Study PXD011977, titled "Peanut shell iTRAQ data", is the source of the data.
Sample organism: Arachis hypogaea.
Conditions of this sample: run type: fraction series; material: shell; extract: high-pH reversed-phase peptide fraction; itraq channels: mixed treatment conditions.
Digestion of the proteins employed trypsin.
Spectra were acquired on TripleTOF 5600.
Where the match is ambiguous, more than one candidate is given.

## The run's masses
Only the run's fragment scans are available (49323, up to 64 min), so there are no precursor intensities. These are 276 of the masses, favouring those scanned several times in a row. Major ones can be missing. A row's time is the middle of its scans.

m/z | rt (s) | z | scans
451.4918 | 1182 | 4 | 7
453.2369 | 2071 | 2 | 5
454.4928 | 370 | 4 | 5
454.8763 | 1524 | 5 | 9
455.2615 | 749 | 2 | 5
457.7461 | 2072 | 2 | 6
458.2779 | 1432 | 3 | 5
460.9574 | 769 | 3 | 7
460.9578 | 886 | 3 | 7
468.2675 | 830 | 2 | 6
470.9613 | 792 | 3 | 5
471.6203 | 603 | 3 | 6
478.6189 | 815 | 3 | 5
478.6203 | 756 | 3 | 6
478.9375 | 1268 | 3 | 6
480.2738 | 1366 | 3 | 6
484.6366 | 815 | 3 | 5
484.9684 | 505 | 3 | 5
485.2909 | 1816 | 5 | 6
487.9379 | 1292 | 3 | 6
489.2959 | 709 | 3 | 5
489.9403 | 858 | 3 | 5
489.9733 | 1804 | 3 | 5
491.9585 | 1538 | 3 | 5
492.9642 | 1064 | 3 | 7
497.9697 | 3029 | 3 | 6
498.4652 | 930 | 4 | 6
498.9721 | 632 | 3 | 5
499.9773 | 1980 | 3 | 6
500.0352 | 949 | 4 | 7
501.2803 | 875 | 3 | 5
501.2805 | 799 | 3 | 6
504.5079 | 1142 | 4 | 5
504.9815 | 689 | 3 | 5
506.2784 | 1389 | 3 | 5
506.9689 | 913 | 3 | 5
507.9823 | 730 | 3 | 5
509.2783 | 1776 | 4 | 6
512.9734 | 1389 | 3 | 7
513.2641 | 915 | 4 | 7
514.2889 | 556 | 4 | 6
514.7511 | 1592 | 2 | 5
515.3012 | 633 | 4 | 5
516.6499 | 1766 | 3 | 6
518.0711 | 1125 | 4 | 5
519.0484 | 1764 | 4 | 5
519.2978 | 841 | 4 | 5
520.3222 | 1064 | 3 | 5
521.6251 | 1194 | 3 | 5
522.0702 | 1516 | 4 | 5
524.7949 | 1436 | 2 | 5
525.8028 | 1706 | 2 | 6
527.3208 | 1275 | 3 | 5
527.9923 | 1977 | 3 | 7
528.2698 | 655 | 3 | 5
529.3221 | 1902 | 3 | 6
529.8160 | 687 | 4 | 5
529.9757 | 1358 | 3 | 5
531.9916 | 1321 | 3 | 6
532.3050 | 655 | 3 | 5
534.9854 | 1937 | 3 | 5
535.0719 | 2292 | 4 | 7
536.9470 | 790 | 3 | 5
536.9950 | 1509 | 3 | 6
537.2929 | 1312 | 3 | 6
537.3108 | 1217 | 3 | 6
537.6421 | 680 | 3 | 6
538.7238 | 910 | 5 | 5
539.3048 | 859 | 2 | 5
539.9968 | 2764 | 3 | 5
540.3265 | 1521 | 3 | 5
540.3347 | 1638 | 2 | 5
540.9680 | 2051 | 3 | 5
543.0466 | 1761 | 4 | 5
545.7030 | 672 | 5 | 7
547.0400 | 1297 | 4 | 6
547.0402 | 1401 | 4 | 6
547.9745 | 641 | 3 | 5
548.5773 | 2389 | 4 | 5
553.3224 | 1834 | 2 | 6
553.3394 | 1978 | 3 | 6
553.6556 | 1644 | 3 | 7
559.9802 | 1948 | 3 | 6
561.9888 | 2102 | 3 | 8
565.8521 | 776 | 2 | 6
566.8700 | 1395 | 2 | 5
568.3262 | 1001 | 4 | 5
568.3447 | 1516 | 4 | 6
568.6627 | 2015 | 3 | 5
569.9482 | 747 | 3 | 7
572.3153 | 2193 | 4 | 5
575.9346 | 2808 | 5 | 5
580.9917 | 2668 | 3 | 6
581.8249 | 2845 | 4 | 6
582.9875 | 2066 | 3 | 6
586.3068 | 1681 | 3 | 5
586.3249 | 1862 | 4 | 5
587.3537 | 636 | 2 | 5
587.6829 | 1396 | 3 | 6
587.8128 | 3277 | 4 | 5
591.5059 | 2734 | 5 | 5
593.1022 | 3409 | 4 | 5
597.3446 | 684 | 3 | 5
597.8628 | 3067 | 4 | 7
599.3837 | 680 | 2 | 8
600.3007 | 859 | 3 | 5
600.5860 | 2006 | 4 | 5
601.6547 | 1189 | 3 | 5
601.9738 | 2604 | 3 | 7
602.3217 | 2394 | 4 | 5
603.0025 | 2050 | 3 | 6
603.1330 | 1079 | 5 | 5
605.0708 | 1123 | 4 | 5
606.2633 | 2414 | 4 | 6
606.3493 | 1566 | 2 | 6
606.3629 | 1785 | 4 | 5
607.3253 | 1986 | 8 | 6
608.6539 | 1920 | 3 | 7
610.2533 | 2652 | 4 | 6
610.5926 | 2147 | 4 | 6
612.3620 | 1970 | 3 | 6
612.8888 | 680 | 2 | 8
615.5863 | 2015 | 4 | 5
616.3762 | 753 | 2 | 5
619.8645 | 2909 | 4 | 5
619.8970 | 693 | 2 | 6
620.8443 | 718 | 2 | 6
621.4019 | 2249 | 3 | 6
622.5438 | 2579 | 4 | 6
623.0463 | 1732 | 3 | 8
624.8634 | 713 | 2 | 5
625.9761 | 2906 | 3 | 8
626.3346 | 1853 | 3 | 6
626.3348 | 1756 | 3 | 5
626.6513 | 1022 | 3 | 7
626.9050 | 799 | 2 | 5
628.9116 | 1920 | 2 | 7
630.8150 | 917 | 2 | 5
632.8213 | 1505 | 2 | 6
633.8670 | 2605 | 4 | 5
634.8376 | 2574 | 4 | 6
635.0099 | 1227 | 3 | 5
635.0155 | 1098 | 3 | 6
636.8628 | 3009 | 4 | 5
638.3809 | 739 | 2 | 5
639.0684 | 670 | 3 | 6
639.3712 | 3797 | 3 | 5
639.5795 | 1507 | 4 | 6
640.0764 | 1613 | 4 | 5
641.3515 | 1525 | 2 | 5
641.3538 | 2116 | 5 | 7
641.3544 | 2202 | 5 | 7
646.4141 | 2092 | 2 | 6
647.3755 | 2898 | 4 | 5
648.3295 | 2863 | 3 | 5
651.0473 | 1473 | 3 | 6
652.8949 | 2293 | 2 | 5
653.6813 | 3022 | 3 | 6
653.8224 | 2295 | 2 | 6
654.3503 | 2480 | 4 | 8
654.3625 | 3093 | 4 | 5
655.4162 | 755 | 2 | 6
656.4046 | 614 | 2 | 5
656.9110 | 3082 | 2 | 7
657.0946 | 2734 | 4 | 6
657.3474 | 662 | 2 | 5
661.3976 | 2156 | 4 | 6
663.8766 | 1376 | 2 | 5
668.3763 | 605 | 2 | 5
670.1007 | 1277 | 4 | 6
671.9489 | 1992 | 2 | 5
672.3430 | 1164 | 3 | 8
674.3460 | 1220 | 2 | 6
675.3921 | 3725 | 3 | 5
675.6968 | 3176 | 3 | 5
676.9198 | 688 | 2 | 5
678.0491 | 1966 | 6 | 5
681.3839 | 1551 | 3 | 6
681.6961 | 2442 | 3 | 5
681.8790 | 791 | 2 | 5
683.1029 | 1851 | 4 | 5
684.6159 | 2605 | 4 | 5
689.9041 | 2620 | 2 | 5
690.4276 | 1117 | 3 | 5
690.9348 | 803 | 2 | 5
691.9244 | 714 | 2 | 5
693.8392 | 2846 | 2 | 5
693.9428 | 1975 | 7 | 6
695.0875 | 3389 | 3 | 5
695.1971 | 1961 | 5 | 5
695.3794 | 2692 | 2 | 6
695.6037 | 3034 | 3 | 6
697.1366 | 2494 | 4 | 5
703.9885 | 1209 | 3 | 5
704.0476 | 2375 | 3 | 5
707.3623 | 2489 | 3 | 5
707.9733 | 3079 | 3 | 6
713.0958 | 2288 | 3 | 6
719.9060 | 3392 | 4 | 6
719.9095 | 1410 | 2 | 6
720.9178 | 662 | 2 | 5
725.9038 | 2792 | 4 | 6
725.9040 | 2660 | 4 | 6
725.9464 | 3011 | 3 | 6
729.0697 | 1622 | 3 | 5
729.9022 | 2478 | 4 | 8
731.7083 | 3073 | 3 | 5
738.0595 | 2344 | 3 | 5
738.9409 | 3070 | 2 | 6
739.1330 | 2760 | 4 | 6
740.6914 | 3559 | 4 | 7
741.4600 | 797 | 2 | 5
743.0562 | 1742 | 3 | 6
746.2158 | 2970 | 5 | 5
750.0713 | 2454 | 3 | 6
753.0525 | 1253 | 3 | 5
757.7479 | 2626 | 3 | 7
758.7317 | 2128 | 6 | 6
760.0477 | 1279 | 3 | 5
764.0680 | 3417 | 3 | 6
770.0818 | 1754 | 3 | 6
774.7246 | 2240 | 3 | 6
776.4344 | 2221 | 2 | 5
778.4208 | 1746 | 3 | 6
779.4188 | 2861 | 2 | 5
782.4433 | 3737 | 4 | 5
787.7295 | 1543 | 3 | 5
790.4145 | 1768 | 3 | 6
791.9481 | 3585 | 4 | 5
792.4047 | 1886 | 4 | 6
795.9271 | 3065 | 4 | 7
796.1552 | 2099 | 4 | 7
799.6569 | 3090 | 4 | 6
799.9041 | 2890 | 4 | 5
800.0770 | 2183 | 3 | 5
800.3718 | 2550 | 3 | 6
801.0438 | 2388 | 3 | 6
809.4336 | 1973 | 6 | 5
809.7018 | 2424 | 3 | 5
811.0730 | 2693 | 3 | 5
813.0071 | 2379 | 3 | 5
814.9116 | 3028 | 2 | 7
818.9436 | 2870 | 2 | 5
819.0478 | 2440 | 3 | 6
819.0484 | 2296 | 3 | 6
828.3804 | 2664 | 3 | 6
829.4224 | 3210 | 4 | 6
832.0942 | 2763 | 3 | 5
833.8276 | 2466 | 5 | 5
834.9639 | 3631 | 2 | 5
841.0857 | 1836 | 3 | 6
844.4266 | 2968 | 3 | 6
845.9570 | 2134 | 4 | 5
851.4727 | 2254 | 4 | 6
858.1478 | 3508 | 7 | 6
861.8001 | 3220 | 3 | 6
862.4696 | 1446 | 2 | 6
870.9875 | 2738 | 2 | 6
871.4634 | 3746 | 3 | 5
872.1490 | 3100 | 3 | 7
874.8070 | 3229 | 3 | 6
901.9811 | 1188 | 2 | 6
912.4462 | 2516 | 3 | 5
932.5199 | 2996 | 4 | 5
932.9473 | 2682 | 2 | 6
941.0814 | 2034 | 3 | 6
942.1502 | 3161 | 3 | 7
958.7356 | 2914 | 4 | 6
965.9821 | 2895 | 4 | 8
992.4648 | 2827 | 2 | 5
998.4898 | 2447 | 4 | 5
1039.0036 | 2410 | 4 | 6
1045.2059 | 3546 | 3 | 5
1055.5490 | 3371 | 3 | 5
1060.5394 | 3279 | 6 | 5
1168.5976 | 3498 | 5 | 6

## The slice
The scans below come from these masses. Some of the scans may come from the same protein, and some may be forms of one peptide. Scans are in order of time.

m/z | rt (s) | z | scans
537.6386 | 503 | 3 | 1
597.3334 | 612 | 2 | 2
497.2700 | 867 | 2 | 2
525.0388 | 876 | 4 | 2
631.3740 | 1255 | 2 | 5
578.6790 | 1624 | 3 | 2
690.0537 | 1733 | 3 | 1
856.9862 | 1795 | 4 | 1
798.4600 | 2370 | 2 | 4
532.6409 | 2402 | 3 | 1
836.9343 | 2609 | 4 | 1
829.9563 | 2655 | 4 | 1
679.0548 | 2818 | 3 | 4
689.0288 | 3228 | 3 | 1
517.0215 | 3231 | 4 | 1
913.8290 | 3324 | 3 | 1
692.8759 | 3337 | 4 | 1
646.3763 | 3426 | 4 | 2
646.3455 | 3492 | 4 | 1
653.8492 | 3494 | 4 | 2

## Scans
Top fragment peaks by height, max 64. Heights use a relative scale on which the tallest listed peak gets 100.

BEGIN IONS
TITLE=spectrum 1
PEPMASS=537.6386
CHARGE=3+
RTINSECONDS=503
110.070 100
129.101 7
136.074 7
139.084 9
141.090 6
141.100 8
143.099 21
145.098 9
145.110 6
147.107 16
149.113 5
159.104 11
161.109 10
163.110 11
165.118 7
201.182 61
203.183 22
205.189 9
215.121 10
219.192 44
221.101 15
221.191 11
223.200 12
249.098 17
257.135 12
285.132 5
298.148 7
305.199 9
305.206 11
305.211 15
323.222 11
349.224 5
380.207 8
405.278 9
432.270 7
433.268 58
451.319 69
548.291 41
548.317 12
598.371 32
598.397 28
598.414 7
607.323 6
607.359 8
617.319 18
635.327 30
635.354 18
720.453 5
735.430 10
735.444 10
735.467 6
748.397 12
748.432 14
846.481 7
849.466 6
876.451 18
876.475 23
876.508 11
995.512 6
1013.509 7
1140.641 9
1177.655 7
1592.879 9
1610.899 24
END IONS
Interpretation: [iTRAQ8plex]-QN[Deamidated]SLQHFK[iTRAQ8plex]
Certainty: 0.99
Other candidates: none found
Source protein: Malic enzyme (Ahy_A05g023259, A0A445D2W2)
Explained peaks: 110.070 is immonium H | 451.319 is y1 | 433.268 is b1 | 548.291 is b2 | 635.327 is b3 | 598.397 is y2 | 1610.899 is precursor | 876.475 is b5 | 617.319 is b3-H2O | 305.211 is tag ion | 735.444 is y3 | 405.278 is a1 | 846.481 is y4-NH3 | 995.512 is b6-H2O

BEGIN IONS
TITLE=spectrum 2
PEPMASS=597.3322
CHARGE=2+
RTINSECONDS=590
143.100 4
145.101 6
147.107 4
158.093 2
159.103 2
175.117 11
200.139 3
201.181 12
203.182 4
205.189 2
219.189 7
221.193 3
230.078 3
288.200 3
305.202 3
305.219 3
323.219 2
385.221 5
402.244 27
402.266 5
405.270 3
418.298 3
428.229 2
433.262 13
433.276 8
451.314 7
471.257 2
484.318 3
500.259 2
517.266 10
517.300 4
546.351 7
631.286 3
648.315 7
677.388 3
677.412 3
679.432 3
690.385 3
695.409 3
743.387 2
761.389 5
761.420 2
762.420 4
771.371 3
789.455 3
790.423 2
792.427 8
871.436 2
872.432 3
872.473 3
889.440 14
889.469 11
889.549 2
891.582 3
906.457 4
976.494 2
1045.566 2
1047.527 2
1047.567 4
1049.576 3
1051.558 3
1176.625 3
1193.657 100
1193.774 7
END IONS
Interpretation: [iTRAQ8plex]-QLMN[Deamidated]NIR
Certainty: 0.99
Other candidates: none found
Source protein: Malic enzyme (Ahy_A05g023259, A0A445D2W2)
Explained peaks: 1193.657 is precursor | 402.244 is y3 | 889.440 is b5-NH3 | 433.262 is b1 | 175.117 is y1 | 517.266 is y4 | 546.351 is b2 | 648.315 is y5 | 385.221 is y3-NH3 | 761.389 is y6 | 906.457 is b5 | 405.270 is a1 | 631.286 is y5-NH3 | 288.200 is y2 | 677.388 is b3 | 158.093 is y1-NH3

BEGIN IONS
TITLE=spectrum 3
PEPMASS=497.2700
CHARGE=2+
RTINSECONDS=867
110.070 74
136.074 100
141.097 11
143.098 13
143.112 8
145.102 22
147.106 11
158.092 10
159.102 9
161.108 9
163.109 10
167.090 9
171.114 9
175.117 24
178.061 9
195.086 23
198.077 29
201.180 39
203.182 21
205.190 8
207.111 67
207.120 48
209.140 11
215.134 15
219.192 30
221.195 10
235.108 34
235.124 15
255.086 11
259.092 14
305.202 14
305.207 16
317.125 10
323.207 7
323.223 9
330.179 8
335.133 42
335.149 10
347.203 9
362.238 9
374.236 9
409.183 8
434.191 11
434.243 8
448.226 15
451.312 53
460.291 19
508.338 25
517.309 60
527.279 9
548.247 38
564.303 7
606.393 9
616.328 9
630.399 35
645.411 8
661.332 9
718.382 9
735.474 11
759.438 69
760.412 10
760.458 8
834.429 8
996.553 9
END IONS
Interpretation: AYELGLATR
Certainty: 0.99
Other candidates: none found
Source protein: Malic enzyme (Ahy_A05g023259, A0A445D2W2)
Explained peaks: 136.074 is immonium Y | 759.438 is y7 | 207.111 is a2 | 517.309 is y5 | 630.399 is y6 | 235.108 is b2 | 175.117 is y1 | 460.291 is y4 | 158.092 is y1-NH3 | 718.382 is b7 | 347.203 is y3 | 330.179 is y3-NH3

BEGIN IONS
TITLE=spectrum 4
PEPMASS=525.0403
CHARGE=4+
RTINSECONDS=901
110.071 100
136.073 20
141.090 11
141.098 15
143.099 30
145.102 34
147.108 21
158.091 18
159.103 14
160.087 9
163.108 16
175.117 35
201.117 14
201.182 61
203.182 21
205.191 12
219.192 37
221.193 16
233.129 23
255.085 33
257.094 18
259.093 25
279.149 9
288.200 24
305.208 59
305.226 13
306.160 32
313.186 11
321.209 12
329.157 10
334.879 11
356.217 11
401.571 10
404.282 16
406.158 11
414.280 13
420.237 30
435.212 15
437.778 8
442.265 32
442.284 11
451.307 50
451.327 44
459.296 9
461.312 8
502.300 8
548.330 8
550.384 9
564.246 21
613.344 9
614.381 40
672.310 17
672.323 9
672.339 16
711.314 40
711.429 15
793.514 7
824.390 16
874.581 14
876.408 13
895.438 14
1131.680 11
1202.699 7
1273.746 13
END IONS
Interpretation: [iTRAQ8plex]-HK[iTRAQ8plex]QEAALFEEMR
Certainty: 0.99
Other candidates: none found
Source protein: Signal recognition particle 54 kDa protein (Ahy_B05g074560, A0A444YZJ2)
Explained peaks: 110.071 is immonium H | 711.314 is y5 | 175.117 is y1 | 442.265 is b1 | 306.160 is y2 | 564.246 is y4 | 158.091 is y1-NH3 | 824.390 is y6 | 874.581 is b2 | 895.438 is y7 | 414.280 is a1 | 1273.746 is b6 | 406.158 is int FEE | 1131.680 is b4 | 334.879 is b3+++ | 401.571 is b5+++ | 1202.699 is b5

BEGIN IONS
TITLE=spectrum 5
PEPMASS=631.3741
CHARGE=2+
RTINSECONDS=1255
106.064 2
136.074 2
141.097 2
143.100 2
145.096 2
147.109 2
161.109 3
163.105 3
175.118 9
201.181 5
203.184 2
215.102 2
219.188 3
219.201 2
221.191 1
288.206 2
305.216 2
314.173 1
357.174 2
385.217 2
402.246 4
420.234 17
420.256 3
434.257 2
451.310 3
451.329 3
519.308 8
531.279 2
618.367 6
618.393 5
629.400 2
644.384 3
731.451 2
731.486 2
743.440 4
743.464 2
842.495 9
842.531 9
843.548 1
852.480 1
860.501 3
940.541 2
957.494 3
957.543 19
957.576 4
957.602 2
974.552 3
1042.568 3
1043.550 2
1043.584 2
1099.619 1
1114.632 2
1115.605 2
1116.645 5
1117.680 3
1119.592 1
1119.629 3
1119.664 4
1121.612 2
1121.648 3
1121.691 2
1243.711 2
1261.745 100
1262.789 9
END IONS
Interpretation: [iTRAQ8plex]-DVVIENLR
Certainty: 0.99
Other candidates: none found
Source protein: EGF-like domain-containing protein (Ahy_A09g042227, A0A445BF67)
Explained peaks: 1261.745 is precursor | 420.234 is b1 | 842.495 is y7 | 175.118 is y1 | 519.308 is b2 | 618.367 is b3 | 402.246 is y3 | 743.440 is y6 | 974.552 is b6 | 860.501 is b5 | 644.384 is y5 | 731.451 is b4 | 357.174 is int IEN | 385.217 is y3-NH3 | 531.279 is y4 | 288.206 is y2 | 314.173 is y5-NH3++

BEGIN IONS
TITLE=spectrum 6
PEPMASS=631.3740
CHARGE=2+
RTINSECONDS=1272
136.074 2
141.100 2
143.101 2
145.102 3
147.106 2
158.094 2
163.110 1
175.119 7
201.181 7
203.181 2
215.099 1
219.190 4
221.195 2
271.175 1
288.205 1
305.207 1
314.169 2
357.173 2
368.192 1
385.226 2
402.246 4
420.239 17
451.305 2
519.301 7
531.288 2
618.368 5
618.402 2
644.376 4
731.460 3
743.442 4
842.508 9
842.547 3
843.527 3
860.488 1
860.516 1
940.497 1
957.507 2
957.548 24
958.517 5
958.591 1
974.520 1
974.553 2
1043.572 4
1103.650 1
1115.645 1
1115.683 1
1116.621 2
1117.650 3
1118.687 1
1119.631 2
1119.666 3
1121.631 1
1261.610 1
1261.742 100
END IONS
Same precursor as scan 5 and at about the same time. The peaks in common include that scan's b6, y1, y2, y3, y4, y5, y6 and y7.
Interpretation: [iTRAQ8plex]-DVVIENLR
Certainty: 0.99
Other candidates: none found
Source protein: EGF-like domain-containing protein (Ahy_A09g042227, A0A445BF67)
Explained peaks: 1261.742 is precursor | 420.239 is b1 | 842.508 is y7 | 519.301 is b2 | 175.119 is y1 | 402.246 is y3 | 743.442 is y6 | 644.376 is y5 | 731.460 is b4 | 531.288 is y4 | 158.094 is y1-NH3 | 974.553 is b6 | 288.205 is y2 | 271.175 is y2-NH3

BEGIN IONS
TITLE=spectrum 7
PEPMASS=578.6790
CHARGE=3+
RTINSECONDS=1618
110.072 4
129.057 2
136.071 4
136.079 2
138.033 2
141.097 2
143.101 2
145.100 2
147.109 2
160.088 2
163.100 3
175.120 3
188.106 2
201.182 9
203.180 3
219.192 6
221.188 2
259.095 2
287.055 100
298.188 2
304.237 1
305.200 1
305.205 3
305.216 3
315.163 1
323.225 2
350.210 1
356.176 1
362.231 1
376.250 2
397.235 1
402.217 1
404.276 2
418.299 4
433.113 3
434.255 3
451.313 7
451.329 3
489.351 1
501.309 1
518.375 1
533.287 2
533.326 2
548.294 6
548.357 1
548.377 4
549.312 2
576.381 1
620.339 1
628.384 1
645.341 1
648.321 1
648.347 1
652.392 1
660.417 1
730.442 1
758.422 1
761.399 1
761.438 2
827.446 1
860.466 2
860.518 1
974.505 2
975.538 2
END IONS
Interpretation: [iTRAQ8plex]-ENPISEVLPK[iTRAQ8plex]
Certainty: 0.90
Other candidates: none found
Source protein: Terpene cyclase/mutase family member (Ahy_B10g102393, A0A444X1S1)
Explained peaks: 451.313 is y1 | 548.294 is b2 | 548.377 is y2 | 434.255 is b1 | 974.505 is b6 | 645.341 is b3 | 758.422 is b4 | 827.446 is b5-H2O

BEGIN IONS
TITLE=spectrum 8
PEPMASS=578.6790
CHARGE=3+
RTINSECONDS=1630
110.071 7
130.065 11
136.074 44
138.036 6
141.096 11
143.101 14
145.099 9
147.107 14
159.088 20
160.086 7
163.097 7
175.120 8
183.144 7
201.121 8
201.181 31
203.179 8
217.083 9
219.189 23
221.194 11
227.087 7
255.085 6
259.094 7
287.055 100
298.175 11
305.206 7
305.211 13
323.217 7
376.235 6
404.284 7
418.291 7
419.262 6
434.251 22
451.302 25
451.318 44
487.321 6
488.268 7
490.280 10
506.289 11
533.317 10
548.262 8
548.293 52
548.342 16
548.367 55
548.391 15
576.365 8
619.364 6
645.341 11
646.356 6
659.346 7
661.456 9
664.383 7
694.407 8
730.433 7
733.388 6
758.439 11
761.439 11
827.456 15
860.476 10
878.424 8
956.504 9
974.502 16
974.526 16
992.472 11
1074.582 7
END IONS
The same precursor as scan 7 and at about the same time. The peaks in common include scan 7's b1, b2, b3, b4, b6, y1 and y2.
Interpretation: [iTRAQ8plex]-ENPISEVLPK[iTRAQ8plex]
Certainty: 0.99
Other candidates: none found
Source protein: Terpene cyclase/mutase family member (Ahy_B10g102393, A0A444X1S1)
Explained peaks: 548.367 is y2 | 548.293 is b2 | 451.318 is y1 | 434.251 is b1 | 974.502 is b6 | 827.456 is b5-H2O | 305.211 is tag ion | 298.175 is int PIS | 758.439 is b4 | 645.341 is b3 | 956.504 is b6-H2O | 661.456 is y3 | 730.433 is a4

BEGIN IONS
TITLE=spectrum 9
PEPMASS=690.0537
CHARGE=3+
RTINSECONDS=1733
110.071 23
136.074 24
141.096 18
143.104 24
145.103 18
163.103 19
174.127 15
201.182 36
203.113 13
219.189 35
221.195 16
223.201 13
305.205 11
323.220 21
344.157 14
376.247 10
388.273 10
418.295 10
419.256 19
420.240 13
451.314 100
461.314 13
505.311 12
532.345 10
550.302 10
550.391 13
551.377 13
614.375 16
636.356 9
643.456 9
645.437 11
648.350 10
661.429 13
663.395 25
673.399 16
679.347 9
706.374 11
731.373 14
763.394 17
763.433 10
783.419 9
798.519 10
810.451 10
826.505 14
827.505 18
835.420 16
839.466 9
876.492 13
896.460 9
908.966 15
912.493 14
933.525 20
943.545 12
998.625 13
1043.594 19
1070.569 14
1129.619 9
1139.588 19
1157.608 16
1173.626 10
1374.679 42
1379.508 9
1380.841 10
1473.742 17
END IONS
Interpretation: [iTRAQ8plex]-NMGVGIGHSLLAYK[iTRAQ8plex]
Certainty: 0.90
Other candidates: none found
Source protein: Adenylosuccinate lyase (Ahy_B08g091009, A0A444Y1C4)
Explained peaks: 451.314 is y1 | 136.074 is immonium Y | 110.071 is immonium H | 933.525 is b7 | 419.256 is b1 | 1139.588 is b9-H2O | 763.394 is b5 | 673.399 is y10-NH3++ | 1157.608 is b9 | 614.375 is y2 | 1070.569 is b8 | 998.625 is y6 | 876.492 is b6 | 706.374 is b4 | 550.302 is b2

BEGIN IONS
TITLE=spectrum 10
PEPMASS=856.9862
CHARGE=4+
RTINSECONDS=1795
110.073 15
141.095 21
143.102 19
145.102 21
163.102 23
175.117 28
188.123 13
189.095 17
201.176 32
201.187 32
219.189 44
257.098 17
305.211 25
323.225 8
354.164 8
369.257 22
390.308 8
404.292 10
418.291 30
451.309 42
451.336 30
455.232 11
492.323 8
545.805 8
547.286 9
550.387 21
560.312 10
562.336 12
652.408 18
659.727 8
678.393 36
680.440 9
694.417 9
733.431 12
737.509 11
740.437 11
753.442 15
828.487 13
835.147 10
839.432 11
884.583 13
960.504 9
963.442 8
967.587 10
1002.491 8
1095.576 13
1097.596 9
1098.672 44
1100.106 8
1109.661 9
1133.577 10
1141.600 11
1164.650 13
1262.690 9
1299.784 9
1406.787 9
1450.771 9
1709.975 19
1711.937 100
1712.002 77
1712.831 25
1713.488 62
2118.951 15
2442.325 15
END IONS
Interpretation: [iTRAQ8plex]-K[iTRAQ8plex]FVDISK[iTRAQ8plex]EDLELGDEDEVK[iTRAQ8plex]
Certainty: 0.90
Other candidates: none found
Source protein: Histidine kinase/HSP90-like ATPase domain-containing protein (Ahy_B05g076766, A0A444Z3X1)
Explained peaks: 1098.672 is b4 | 451.309 is y1 | 305.211 is tag ion | 369.257 is b1++ | 550.387 is y2 | 884.583 is b2 | 737.509 is b1 | 1450.771 is y10 | 492.323 is b3++

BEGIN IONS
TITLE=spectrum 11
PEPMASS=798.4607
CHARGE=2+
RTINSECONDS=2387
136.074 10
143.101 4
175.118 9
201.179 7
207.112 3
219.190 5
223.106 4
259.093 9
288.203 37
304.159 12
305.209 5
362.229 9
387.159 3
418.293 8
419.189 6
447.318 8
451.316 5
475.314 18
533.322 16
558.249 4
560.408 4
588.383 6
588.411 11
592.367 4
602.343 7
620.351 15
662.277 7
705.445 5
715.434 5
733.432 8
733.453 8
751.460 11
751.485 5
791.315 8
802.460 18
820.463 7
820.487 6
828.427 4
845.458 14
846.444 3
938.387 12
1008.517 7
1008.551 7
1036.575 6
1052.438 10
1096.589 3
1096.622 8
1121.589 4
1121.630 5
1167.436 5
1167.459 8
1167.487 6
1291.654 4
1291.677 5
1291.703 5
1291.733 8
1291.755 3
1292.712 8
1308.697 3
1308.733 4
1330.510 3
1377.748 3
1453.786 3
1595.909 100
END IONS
Interpretation: [iTRAQ8plex]-GLIYPPFTDIR
Certainty: 0.99
Other candidates: none found
Source protein: a variant or close relative of Malic enzyme (Ahy_A05g023259, A0A445D2W2)
Explained peaks: 288.203 is y2 | 475.314 is b2 | 845.458 is y7 | 751.460 is b4 | 588.411 is b3 | 136.074 is immonium Y | 175.118 is y1 | 362.229 is b1 | 447.318 is a2 | 733.453 is b4-H2O | 1008.517 is y8 | 305.209 is tag ion | 558.249 is int PPFTD | 828.427 is y7-NH3 | 1121.589 is y9 | 560.408 is a3 | 1308.697 is b9

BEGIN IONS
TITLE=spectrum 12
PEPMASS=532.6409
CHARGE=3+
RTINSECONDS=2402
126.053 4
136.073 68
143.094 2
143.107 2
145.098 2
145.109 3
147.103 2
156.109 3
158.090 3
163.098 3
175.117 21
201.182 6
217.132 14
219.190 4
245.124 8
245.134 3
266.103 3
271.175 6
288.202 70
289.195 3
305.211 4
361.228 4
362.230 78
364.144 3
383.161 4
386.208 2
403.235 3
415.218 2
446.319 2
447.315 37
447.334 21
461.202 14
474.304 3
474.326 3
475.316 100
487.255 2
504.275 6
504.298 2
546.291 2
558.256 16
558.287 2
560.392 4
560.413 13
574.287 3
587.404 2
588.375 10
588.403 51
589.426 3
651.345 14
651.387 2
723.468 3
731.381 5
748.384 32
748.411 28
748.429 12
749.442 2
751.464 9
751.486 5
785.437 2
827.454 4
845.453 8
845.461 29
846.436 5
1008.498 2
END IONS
The same neutral mass as scan 11, in a different charge state and at about the same time. Recurring here: that scan's b1, b2, b3, b4, y1, y2, y7 and y8.
Interpretation: [iTRAQ8plex]-GLIYPPFTDIR
Certainty: 0.99
Other candidates: none found
Source protein: a variant or close relative of Malic enzyme (Ahy_A05g023259, A0A445D2W2)
Explained peaks: 475.316 is b2 | 362.230 is b1 | 288.202 is y2 | 136.073 is immonium Y | 588.403 is b3 | 447.315 is a2 | 748.411 is y6 | 175.117 is y1 | 558.256 is int PPFTD | 461.202 is int PFTD | 651.345 is y5 | 560.413 is a3 | 751.464 is b4 | 845.453 is y7 | 271.175 is y2-NH3 | 504.275 is y4 | 731.381 is y6-NH3 | 305.211 is tag ion | 827.454 is y7-H2O | 158.090 is y1-NH3 | 723.468 is a4 | 574.287 is int PFTDI | 403.235 is y3 | 487.255 is y4-NH3 | 1008.498 is y8 | 386.208 is y3-NH3

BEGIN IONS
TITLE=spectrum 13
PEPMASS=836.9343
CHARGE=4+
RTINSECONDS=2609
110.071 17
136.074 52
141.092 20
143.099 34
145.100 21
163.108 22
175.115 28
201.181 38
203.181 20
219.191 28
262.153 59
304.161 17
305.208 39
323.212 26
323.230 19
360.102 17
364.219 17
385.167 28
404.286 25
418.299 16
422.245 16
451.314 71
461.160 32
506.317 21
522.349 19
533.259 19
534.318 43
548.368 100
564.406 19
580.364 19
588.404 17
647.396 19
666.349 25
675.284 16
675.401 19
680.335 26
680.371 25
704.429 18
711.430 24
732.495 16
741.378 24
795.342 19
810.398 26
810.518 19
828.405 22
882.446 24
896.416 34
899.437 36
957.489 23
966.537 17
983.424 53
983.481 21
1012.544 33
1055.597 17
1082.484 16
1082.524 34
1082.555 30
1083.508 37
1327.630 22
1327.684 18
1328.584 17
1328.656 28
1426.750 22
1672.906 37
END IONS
Interpretation: [iTRAQ8plex]-GTYDSAIGNFGIPQYGGSMAGSVVYPK[iTRAQ8plex]
Certainty: 0.90
Other candidates: none found
Source protein: EGF-like domain-containing protein (Ahy_A09g042227, A0A445BF67)
Explained peaks: 548.368 is y2 | 451.314 is y1 | 136.074 is immonium Y | 899.437 is b6 | 1012.544 is b7 | 810.398 is b5-H2O | 711.430 is y3 | 741.378 is b4 | 828.405 is b5 | 810.518 is y4

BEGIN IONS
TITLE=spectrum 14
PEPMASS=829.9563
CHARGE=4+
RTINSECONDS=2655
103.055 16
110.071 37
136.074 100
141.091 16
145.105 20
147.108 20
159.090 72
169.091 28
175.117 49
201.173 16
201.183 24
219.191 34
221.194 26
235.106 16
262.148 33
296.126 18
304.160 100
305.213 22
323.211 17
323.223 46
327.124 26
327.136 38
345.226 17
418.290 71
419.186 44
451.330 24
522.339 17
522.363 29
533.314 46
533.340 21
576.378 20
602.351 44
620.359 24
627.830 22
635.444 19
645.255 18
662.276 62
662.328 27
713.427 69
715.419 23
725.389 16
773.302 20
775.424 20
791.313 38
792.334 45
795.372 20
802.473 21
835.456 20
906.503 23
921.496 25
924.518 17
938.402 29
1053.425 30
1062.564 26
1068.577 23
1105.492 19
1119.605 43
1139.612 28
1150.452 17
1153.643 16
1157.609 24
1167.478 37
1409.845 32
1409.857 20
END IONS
Interpretation: [iTRAQ8plex]-ITGHWYGYVTPNDVPALLDQHIAK[iTRAQ8plex]
Certainty: 0.90
Other candidates: none found
Source protein: Uncharacterized protein (Ahy_A05g023491, A0A445D3I1)
Explained peaks: 136.074 is immonium Y | 159.090 is immonium W | 418.290 is b1 | 713.427 is b4 | 1119.605 is b7 | 110.071 is immonium H | 1409.845 is y10 | 522.363 is y2 | 1062.564 is b6 | 305.213 is tag ion | 635.444 is y3

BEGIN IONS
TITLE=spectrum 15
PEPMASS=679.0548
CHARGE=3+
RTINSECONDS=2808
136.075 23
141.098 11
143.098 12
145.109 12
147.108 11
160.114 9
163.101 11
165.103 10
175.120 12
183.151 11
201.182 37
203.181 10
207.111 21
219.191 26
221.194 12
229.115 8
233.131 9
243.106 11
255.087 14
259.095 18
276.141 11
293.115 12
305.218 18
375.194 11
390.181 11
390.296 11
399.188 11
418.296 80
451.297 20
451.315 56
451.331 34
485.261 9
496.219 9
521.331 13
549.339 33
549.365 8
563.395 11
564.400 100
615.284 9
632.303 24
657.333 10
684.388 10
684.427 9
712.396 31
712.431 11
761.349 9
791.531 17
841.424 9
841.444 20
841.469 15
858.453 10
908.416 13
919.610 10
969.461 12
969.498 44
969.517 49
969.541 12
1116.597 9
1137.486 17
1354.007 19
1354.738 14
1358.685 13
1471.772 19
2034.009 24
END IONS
Interpretation: [iTRAQ8plex]-IMYEQFQNILK[iTRAQ8plex]
Certainty: 0.99
Other candidates: none found
Source protein: Signal recognition particle 54 kDa protein (Ahy_B05g074560, A0A444YZJ2)
Explained peaks: 564.400 is y2 | 418.296 is b1 | 451.315 is y1 | 969.498 is b5 | 549.339 is b2 | 712.396 is b3 | 136.075 is immonium Y | 841.444 is b4 | 1471.772 is b9 | 791.531 is y4 | 1358.685 is b8 | 390.296 is a1

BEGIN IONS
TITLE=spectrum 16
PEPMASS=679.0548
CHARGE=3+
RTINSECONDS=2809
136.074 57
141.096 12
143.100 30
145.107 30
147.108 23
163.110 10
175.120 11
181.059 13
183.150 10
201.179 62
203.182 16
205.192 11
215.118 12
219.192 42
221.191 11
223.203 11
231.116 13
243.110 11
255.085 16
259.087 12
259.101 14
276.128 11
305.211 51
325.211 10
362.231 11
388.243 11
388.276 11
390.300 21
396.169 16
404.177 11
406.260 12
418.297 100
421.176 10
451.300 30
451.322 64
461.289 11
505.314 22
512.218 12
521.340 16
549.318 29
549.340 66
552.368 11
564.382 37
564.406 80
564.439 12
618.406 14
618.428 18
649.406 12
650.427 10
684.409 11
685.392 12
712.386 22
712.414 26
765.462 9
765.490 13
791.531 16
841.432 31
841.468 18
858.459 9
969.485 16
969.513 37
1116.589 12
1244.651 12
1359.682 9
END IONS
Same precursor as scan 15 and at about the same time. Shared peaks include scan 15's b1, b2, b4, b5, y1, y2 and y4.
Interpretation: [iTRAQ8plex]-IMYEQFQNILK[iTRAQ8plex]
Certainty: 0.99
Other candidates: none found
Source protein: Signal recognition particle 54 kDa protein (Ahy_B05g074560, A0A444YZJ2)
Explained peaks: 418.297 is b1 | 564.406 is y2 | 549.340 is b2 | 451.322 is y1 | 136.074 is immonium Y | 969.513 is b5 | 841.432 is b4 | 712.414 is b3 | 390.300 is a1 | 791.531 is y4 | 521.340 is a2 | 1244.651 is b7 | 1116.589 is b6 | 684.409 is a3 | 421.176 is int YEQ

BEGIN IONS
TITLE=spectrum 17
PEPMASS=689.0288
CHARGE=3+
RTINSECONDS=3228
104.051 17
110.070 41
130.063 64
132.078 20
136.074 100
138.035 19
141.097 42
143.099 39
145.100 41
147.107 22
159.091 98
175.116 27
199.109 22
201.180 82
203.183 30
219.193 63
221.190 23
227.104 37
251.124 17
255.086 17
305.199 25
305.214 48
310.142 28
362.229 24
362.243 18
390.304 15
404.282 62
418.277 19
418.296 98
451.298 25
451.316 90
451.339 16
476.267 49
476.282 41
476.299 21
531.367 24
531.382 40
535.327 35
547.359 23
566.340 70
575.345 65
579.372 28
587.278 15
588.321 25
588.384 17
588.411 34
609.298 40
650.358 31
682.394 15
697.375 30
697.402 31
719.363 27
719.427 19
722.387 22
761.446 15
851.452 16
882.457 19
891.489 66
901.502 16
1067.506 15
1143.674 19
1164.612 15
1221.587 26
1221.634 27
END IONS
Interpretation: [iTRAQ8plex]-LLGMGDWSGFMDK[iTRAQ8plex]
Certainty: 0.99
Other candidates: none found
Source protein: Signal recognition particle 54 kDa protein (Ahy_B05g074560, A0A444YZJ2)
Explained peaks: 418.296 is b1 | 159.091 is immonium W | 451.316 is y1 | 566.340 is y2 | 891.489 is b6 | 305.214 is tag ion | 531.382 is b2 | 588.411 is b3 | 697.375 is y3 | 1221.634 is b9 | 104.051 is immonium M | 1164.612 is b8 | 390.304 is a1

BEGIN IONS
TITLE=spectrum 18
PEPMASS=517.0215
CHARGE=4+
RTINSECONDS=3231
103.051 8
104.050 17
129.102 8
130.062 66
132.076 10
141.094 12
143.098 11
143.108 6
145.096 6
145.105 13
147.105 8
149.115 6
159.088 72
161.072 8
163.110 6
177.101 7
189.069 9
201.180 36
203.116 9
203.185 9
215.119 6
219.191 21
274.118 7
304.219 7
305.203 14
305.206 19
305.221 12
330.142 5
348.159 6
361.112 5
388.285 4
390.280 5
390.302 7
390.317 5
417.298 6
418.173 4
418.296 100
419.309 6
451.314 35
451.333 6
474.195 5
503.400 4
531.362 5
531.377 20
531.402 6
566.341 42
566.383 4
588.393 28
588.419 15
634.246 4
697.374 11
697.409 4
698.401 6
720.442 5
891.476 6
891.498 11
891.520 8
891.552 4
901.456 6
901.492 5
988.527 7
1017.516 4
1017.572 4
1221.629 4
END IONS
Same neutral mass as scan 17, in a different charge state and at about the same time. The peaks in common include scan 17's b1, b2, b6, b9, y1, y2 and y3.
Interpretation: [iTRAQ8plex]-LLGMGDWSGFMDK[iTRAQ8plex]
Certainty: 0.99
Other candidates: none found
Source protein: Signal recognition particle 54 kDa protein (Ahy_B05g074560, A0A444YZJ2)
Explained peaks: 418.296 is b1 | 566.341 is y2 | 451.314 is y1 | 588.393 is b3 | 531.377 is b2 | 104.050 is immonium M | 697.374 is y3 | 891.498 is b6 | 390.302 is a1 | 988.527 is y6 | 901.492 is y5 | 1221.629 is b9

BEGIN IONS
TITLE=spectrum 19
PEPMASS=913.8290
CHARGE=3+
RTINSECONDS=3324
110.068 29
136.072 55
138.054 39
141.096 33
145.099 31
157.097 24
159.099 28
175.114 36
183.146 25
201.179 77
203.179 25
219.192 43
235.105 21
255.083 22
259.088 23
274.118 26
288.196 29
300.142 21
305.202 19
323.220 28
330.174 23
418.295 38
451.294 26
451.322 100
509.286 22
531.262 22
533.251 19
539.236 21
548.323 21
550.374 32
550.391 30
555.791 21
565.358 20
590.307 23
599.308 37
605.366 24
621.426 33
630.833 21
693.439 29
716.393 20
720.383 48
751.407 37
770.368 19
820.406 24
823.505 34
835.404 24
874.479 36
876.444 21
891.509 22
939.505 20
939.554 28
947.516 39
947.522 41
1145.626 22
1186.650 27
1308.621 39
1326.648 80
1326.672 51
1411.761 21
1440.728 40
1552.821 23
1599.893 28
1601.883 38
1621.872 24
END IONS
Interpretation: [iTRAQ8plex]-RATGQEYSELLSEFMAAVK[iTRAQ8plex] picked at isotope +1
Certainty: 0.99
Other candidates: none found
Source protein: Malic enzyme (Ahy_A05g023259, A0A445D2W2)
Explained peaks: 451.322 is y1 | 1326.648 is b9 | 720.383 is b10++ | 947.522 is b6 | 599.308 is b8++ | 823.505 is y5 | 621.426 is y3 | 550.391 is y2 | 1186.650 is y8 | 1621.872 is b12-H2O | 590.307 is b8-H2O++ | 1552.821 is b11 | 555.791 is b7++ | 876.444 is b13-NH3++

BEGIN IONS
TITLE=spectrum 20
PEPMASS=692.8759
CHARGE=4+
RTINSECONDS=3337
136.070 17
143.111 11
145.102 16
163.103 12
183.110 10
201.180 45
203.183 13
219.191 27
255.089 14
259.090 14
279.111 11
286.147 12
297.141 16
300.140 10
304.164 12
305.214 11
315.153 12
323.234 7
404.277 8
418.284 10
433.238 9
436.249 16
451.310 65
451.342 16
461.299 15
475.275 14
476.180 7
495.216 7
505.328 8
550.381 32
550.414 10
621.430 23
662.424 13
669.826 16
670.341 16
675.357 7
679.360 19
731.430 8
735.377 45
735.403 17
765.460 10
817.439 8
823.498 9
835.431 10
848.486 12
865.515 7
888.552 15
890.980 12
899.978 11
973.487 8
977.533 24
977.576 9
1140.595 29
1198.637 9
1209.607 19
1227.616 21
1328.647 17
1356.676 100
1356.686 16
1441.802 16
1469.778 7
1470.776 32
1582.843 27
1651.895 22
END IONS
Interpretation: [iTRAQ8plex]-RTTGQEYSELLSEFMAAVK[iTRAQ8plex]
Certainty: 0.99
Other candidates: none found
Source protein: a variant or close relative of Malic enzyme (Ahy_A05g023259, A0A445D2W2)
Explained peaks: 1356.676 is b9 | 451.310 is y1 | 735.377 is b10++ | 550.381 is y2 | 1140.595 is b7 | 1582.843 is b11 | 977.533 is b6 | 621.430 is y3 | 1227.616 is b8 | 1209.607 is b8-H2O | 669.826 is b9-H2O++ | 848.486 is b5 | 305.214 is tag ion | 835.431 is b12++ | 823.498 is y5 | 973.487 is b14++ | 1469.778 is b10

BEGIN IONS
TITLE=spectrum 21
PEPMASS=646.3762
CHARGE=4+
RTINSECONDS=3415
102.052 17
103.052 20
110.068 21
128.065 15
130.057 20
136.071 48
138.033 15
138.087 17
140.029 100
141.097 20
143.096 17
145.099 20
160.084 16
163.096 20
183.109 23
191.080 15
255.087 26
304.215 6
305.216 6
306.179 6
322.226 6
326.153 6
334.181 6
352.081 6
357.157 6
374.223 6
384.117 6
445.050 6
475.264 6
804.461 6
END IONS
Interpretation: no peptide assigned

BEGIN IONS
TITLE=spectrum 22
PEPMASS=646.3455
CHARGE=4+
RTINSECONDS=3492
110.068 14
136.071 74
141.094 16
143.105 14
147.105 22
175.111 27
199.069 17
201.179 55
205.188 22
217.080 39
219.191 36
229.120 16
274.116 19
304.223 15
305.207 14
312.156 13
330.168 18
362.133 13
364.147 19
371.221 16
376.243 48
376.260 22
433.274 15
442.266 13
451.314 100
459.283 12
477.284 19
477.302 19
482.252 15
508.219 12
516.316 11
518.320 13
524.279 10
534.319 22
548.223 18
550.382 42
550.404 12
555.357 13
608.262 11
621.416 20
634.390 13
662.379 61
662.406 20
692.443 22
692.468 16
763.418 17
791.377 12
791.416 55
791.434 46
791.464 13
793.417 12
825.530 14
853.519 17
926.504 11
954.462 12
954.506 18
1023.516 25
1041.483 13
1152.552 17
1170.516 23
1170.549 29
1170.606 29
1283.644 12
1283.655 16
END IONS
Interpretation: [iTRAQ8plex]-ATGQEYSELLSEFMAAVK[iTRAQ8plex]
Certainty: 0.99
Other candidates: none found
Source protein: Malic enzyme (Ahy_A05g023259, A0A445D2W2)
Explained peaks: 451.314 is y1 | 662.379 is b4 | 791.416 is b5 | 376.243 is b1 | 550.382 is y2 | 1170.549 is b8 | 1023.516 is b7-H2O | 534.319 is b3 | 621.416 is y3 | 477.284 is y6-NH3++ | 477.302 is b2 | 364.147 is int SEF | 763.418 is a5 | 1152.552 is b8-H2O | 692.468 is y4 | 1283.644 is b9 | 459.283 is b2-H2O | 516.316 is b3-H2O

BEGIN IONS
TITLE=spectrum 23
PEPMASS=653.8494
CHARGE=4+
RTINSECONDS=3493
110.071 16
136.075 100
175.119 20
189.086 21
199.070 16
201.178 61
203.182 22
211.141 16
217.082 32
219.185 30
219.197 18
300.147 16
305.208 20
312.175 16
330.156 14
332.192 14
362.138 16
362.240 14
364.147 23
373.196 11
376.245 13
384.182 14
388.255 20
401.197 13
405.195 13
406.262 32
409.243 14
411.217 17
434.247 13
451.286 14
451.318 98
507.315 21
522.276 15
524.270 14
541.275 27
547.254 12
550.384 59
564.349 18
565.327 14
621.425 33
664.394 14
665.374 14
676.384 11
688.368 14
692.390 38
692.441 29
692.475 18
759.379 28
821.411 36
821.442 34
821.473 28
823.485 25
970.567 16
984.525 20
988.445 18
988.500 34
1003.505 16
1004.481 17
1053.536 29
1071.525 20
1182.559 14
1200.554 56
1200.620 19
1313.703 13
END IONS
Against scan 20, the neutral mass is about 156.11 Da lighter. Shared peaks include scan 20's y1, y2, y3 and y5. Moved by the same mass: scan 20's b5 to 692.390 (b4 here), b6 to 821.442 (b5 here), b8 to 1071.525 (b7 here), b9 to 1200.554 (b8 here).
Interpretation: [iTRAQ8plex]-TTGQEYSELLSEFMAAVK[iTRAQ8plex]
Certainty: 0.99
Other candidates: none found
Source protein: a variant or close relative of Malic enzyme (Ahy_A05g023259, A0A445D2W2)
Explained peaks: 136.075 is immonium Y | 451.318 is y1 | 550.384 is y2 | 1200.554 is b8 | 692.390 is b4 | 821.442 is b5 | 621.425 is y3 | 406.262 is b1 | 1053.536 is y16++ | 823.485 is y5 | 364.147 is int SEF | 507.315 is b2 | 1071.525 is b7 | 970.567 is y6 | 664.394 is a4 | 1182.559 is b8-H2O

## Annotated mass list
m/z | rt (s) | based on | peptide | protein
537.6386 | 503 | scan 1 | [iTRAQ8plex]-QN[Deamidated]SLQHFK[iTRAQ8plex] | Malic enzyme (A0A445D2W2)
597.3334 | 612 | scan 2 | [iTRAQ8plex]-QLMN[Deamidated]NIR | Malic enzyme (A0A445D2W2)
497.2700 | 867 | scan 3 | AYELGLATR | Malic enzyme (A0A445D2W2)
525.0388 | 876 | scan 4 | [iTRAQ8plex]-HK[iTRAQ8plex]QEAALFEEMR | Signal recognition particle 54 kDa protein (A0A444YZJ2)
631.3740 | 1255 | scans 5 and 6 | [iTRAQ8plex]-DVVIENLR | EGF-like domain-containing protein (A0A445BF67)
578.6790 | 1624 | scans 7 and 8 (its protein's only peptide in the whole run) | [iTRAQ8plex]-ENPISEVLPK[iTRAQ8plex] | Terpene cyclase/mutase family member (A0A444X1S1) (rests on one peptide)
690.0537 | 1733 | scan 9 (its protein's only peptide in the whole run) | [iTRAQ8plex]-NMGVGIGHSLLAYK[iTRAQ8plex] | Adenylosuccinate lyase (A0A444Y1C4) (rests on one peptide)
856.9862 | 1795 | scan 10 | [iTRAQ8plex]-K[iTRAQ8plex]FVDISK[iTRAQ8plex]EDLELGDEDEVK[iTRAQ8plex] | Histidine kinase/HSP90-like ATPase domain-containing protein (A0A444Z3X1)
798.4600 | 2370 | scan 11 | [iTRAQ8plex]-GLIYPPFTDIR | a variant or close relative of Malic enzyme (A0A445D2W2)
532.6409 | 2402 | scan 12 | [iTRAQ8plex]-GLIYPPFTDIR | a variant or close relative of Malic enzyme (A0A445D2W2)
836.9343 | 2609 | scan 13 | [iTRAQ8plex]-GTYDSAIGNFGIPQYGGSMAGSVVYPK[iTRAQ8plex] | EGF-like domain-containing protein (A0A445BF67)
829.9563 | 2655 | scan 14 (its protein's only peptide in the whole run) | [iTRAQ8plex]-ITGHWYGYVTPNDVPALLDQHIAK[iTRAQ8plex] | Uncharacterized protein (A0A445D3I1) (rests on one peptide)
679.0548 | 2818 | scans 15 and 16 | [iTRAQ8plex]-IMYEQFQNILK[iTRAQ8plex] | Signal recognition particle 54 kDa protein (A0A444YZJ2)
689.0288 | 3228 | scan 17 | [iTRAQ8plex]-LLGMGDWSGFMDK[iTRAQ8plex] | Signal recognition particle 54 kDa protein (A0A444YZJ2)
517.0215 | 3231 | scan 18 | [iTRAQ8plex]-LLGMGDWSGFMDK[iTRAQ8plex] | Signal recognition particle 54 kDa protein (A0A444YZJ2)
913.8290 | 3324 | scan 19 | [iTRAQ8plex]-RATGQEYSELLSEFMAAVK[iTRAQ8plex] picked at isotope +1 | Malic enzyme (A0A445D2W2)
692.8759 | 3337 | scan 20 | [iTRAQ8plex]-RTTGQEYSELLSEFMAAVK[iTRAQ8plex] | a variant or close relative of Malic enzyme (A0A445D2W2)
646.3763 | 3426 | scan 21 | unassigned | -
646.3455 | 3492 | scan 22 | [iTRAQ8plex]-ATGQEYSELLSEFMAAVK[iTRAQ8plex] | Malic enzyme (A0A445D2W2)
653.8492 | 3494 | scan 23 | [iTRAQ8plex]-TTGQEYSELLSEFMAAVK[iTRAQ8plex] | a variant or close relative of Malic enzyme (A0A445D2W2)

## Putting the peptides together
- Scans 1, 2, 3, 11, 12, 19, 20, 22 and 23: 8 peptides of Malic enzyme (Ahy_A05g023259, A0A445D2W2) or of its close relatives.
- Scans 4, 15, 16, 17 and 18: 3 peptides of Signal recognition particle 54 kDa protein (Ahy_B05g074560, A0A444YZJ2). These scans cover residues 195-206, 294-306 and 332-342 of its 464 residues.
- Scans 5, 6 and 13: 2 peptides of EGF-like domain-containing protein (Ahy_A09g042227, A0A445BF67). These scans cover residues 45-71 and 280-287 of its 652 residues.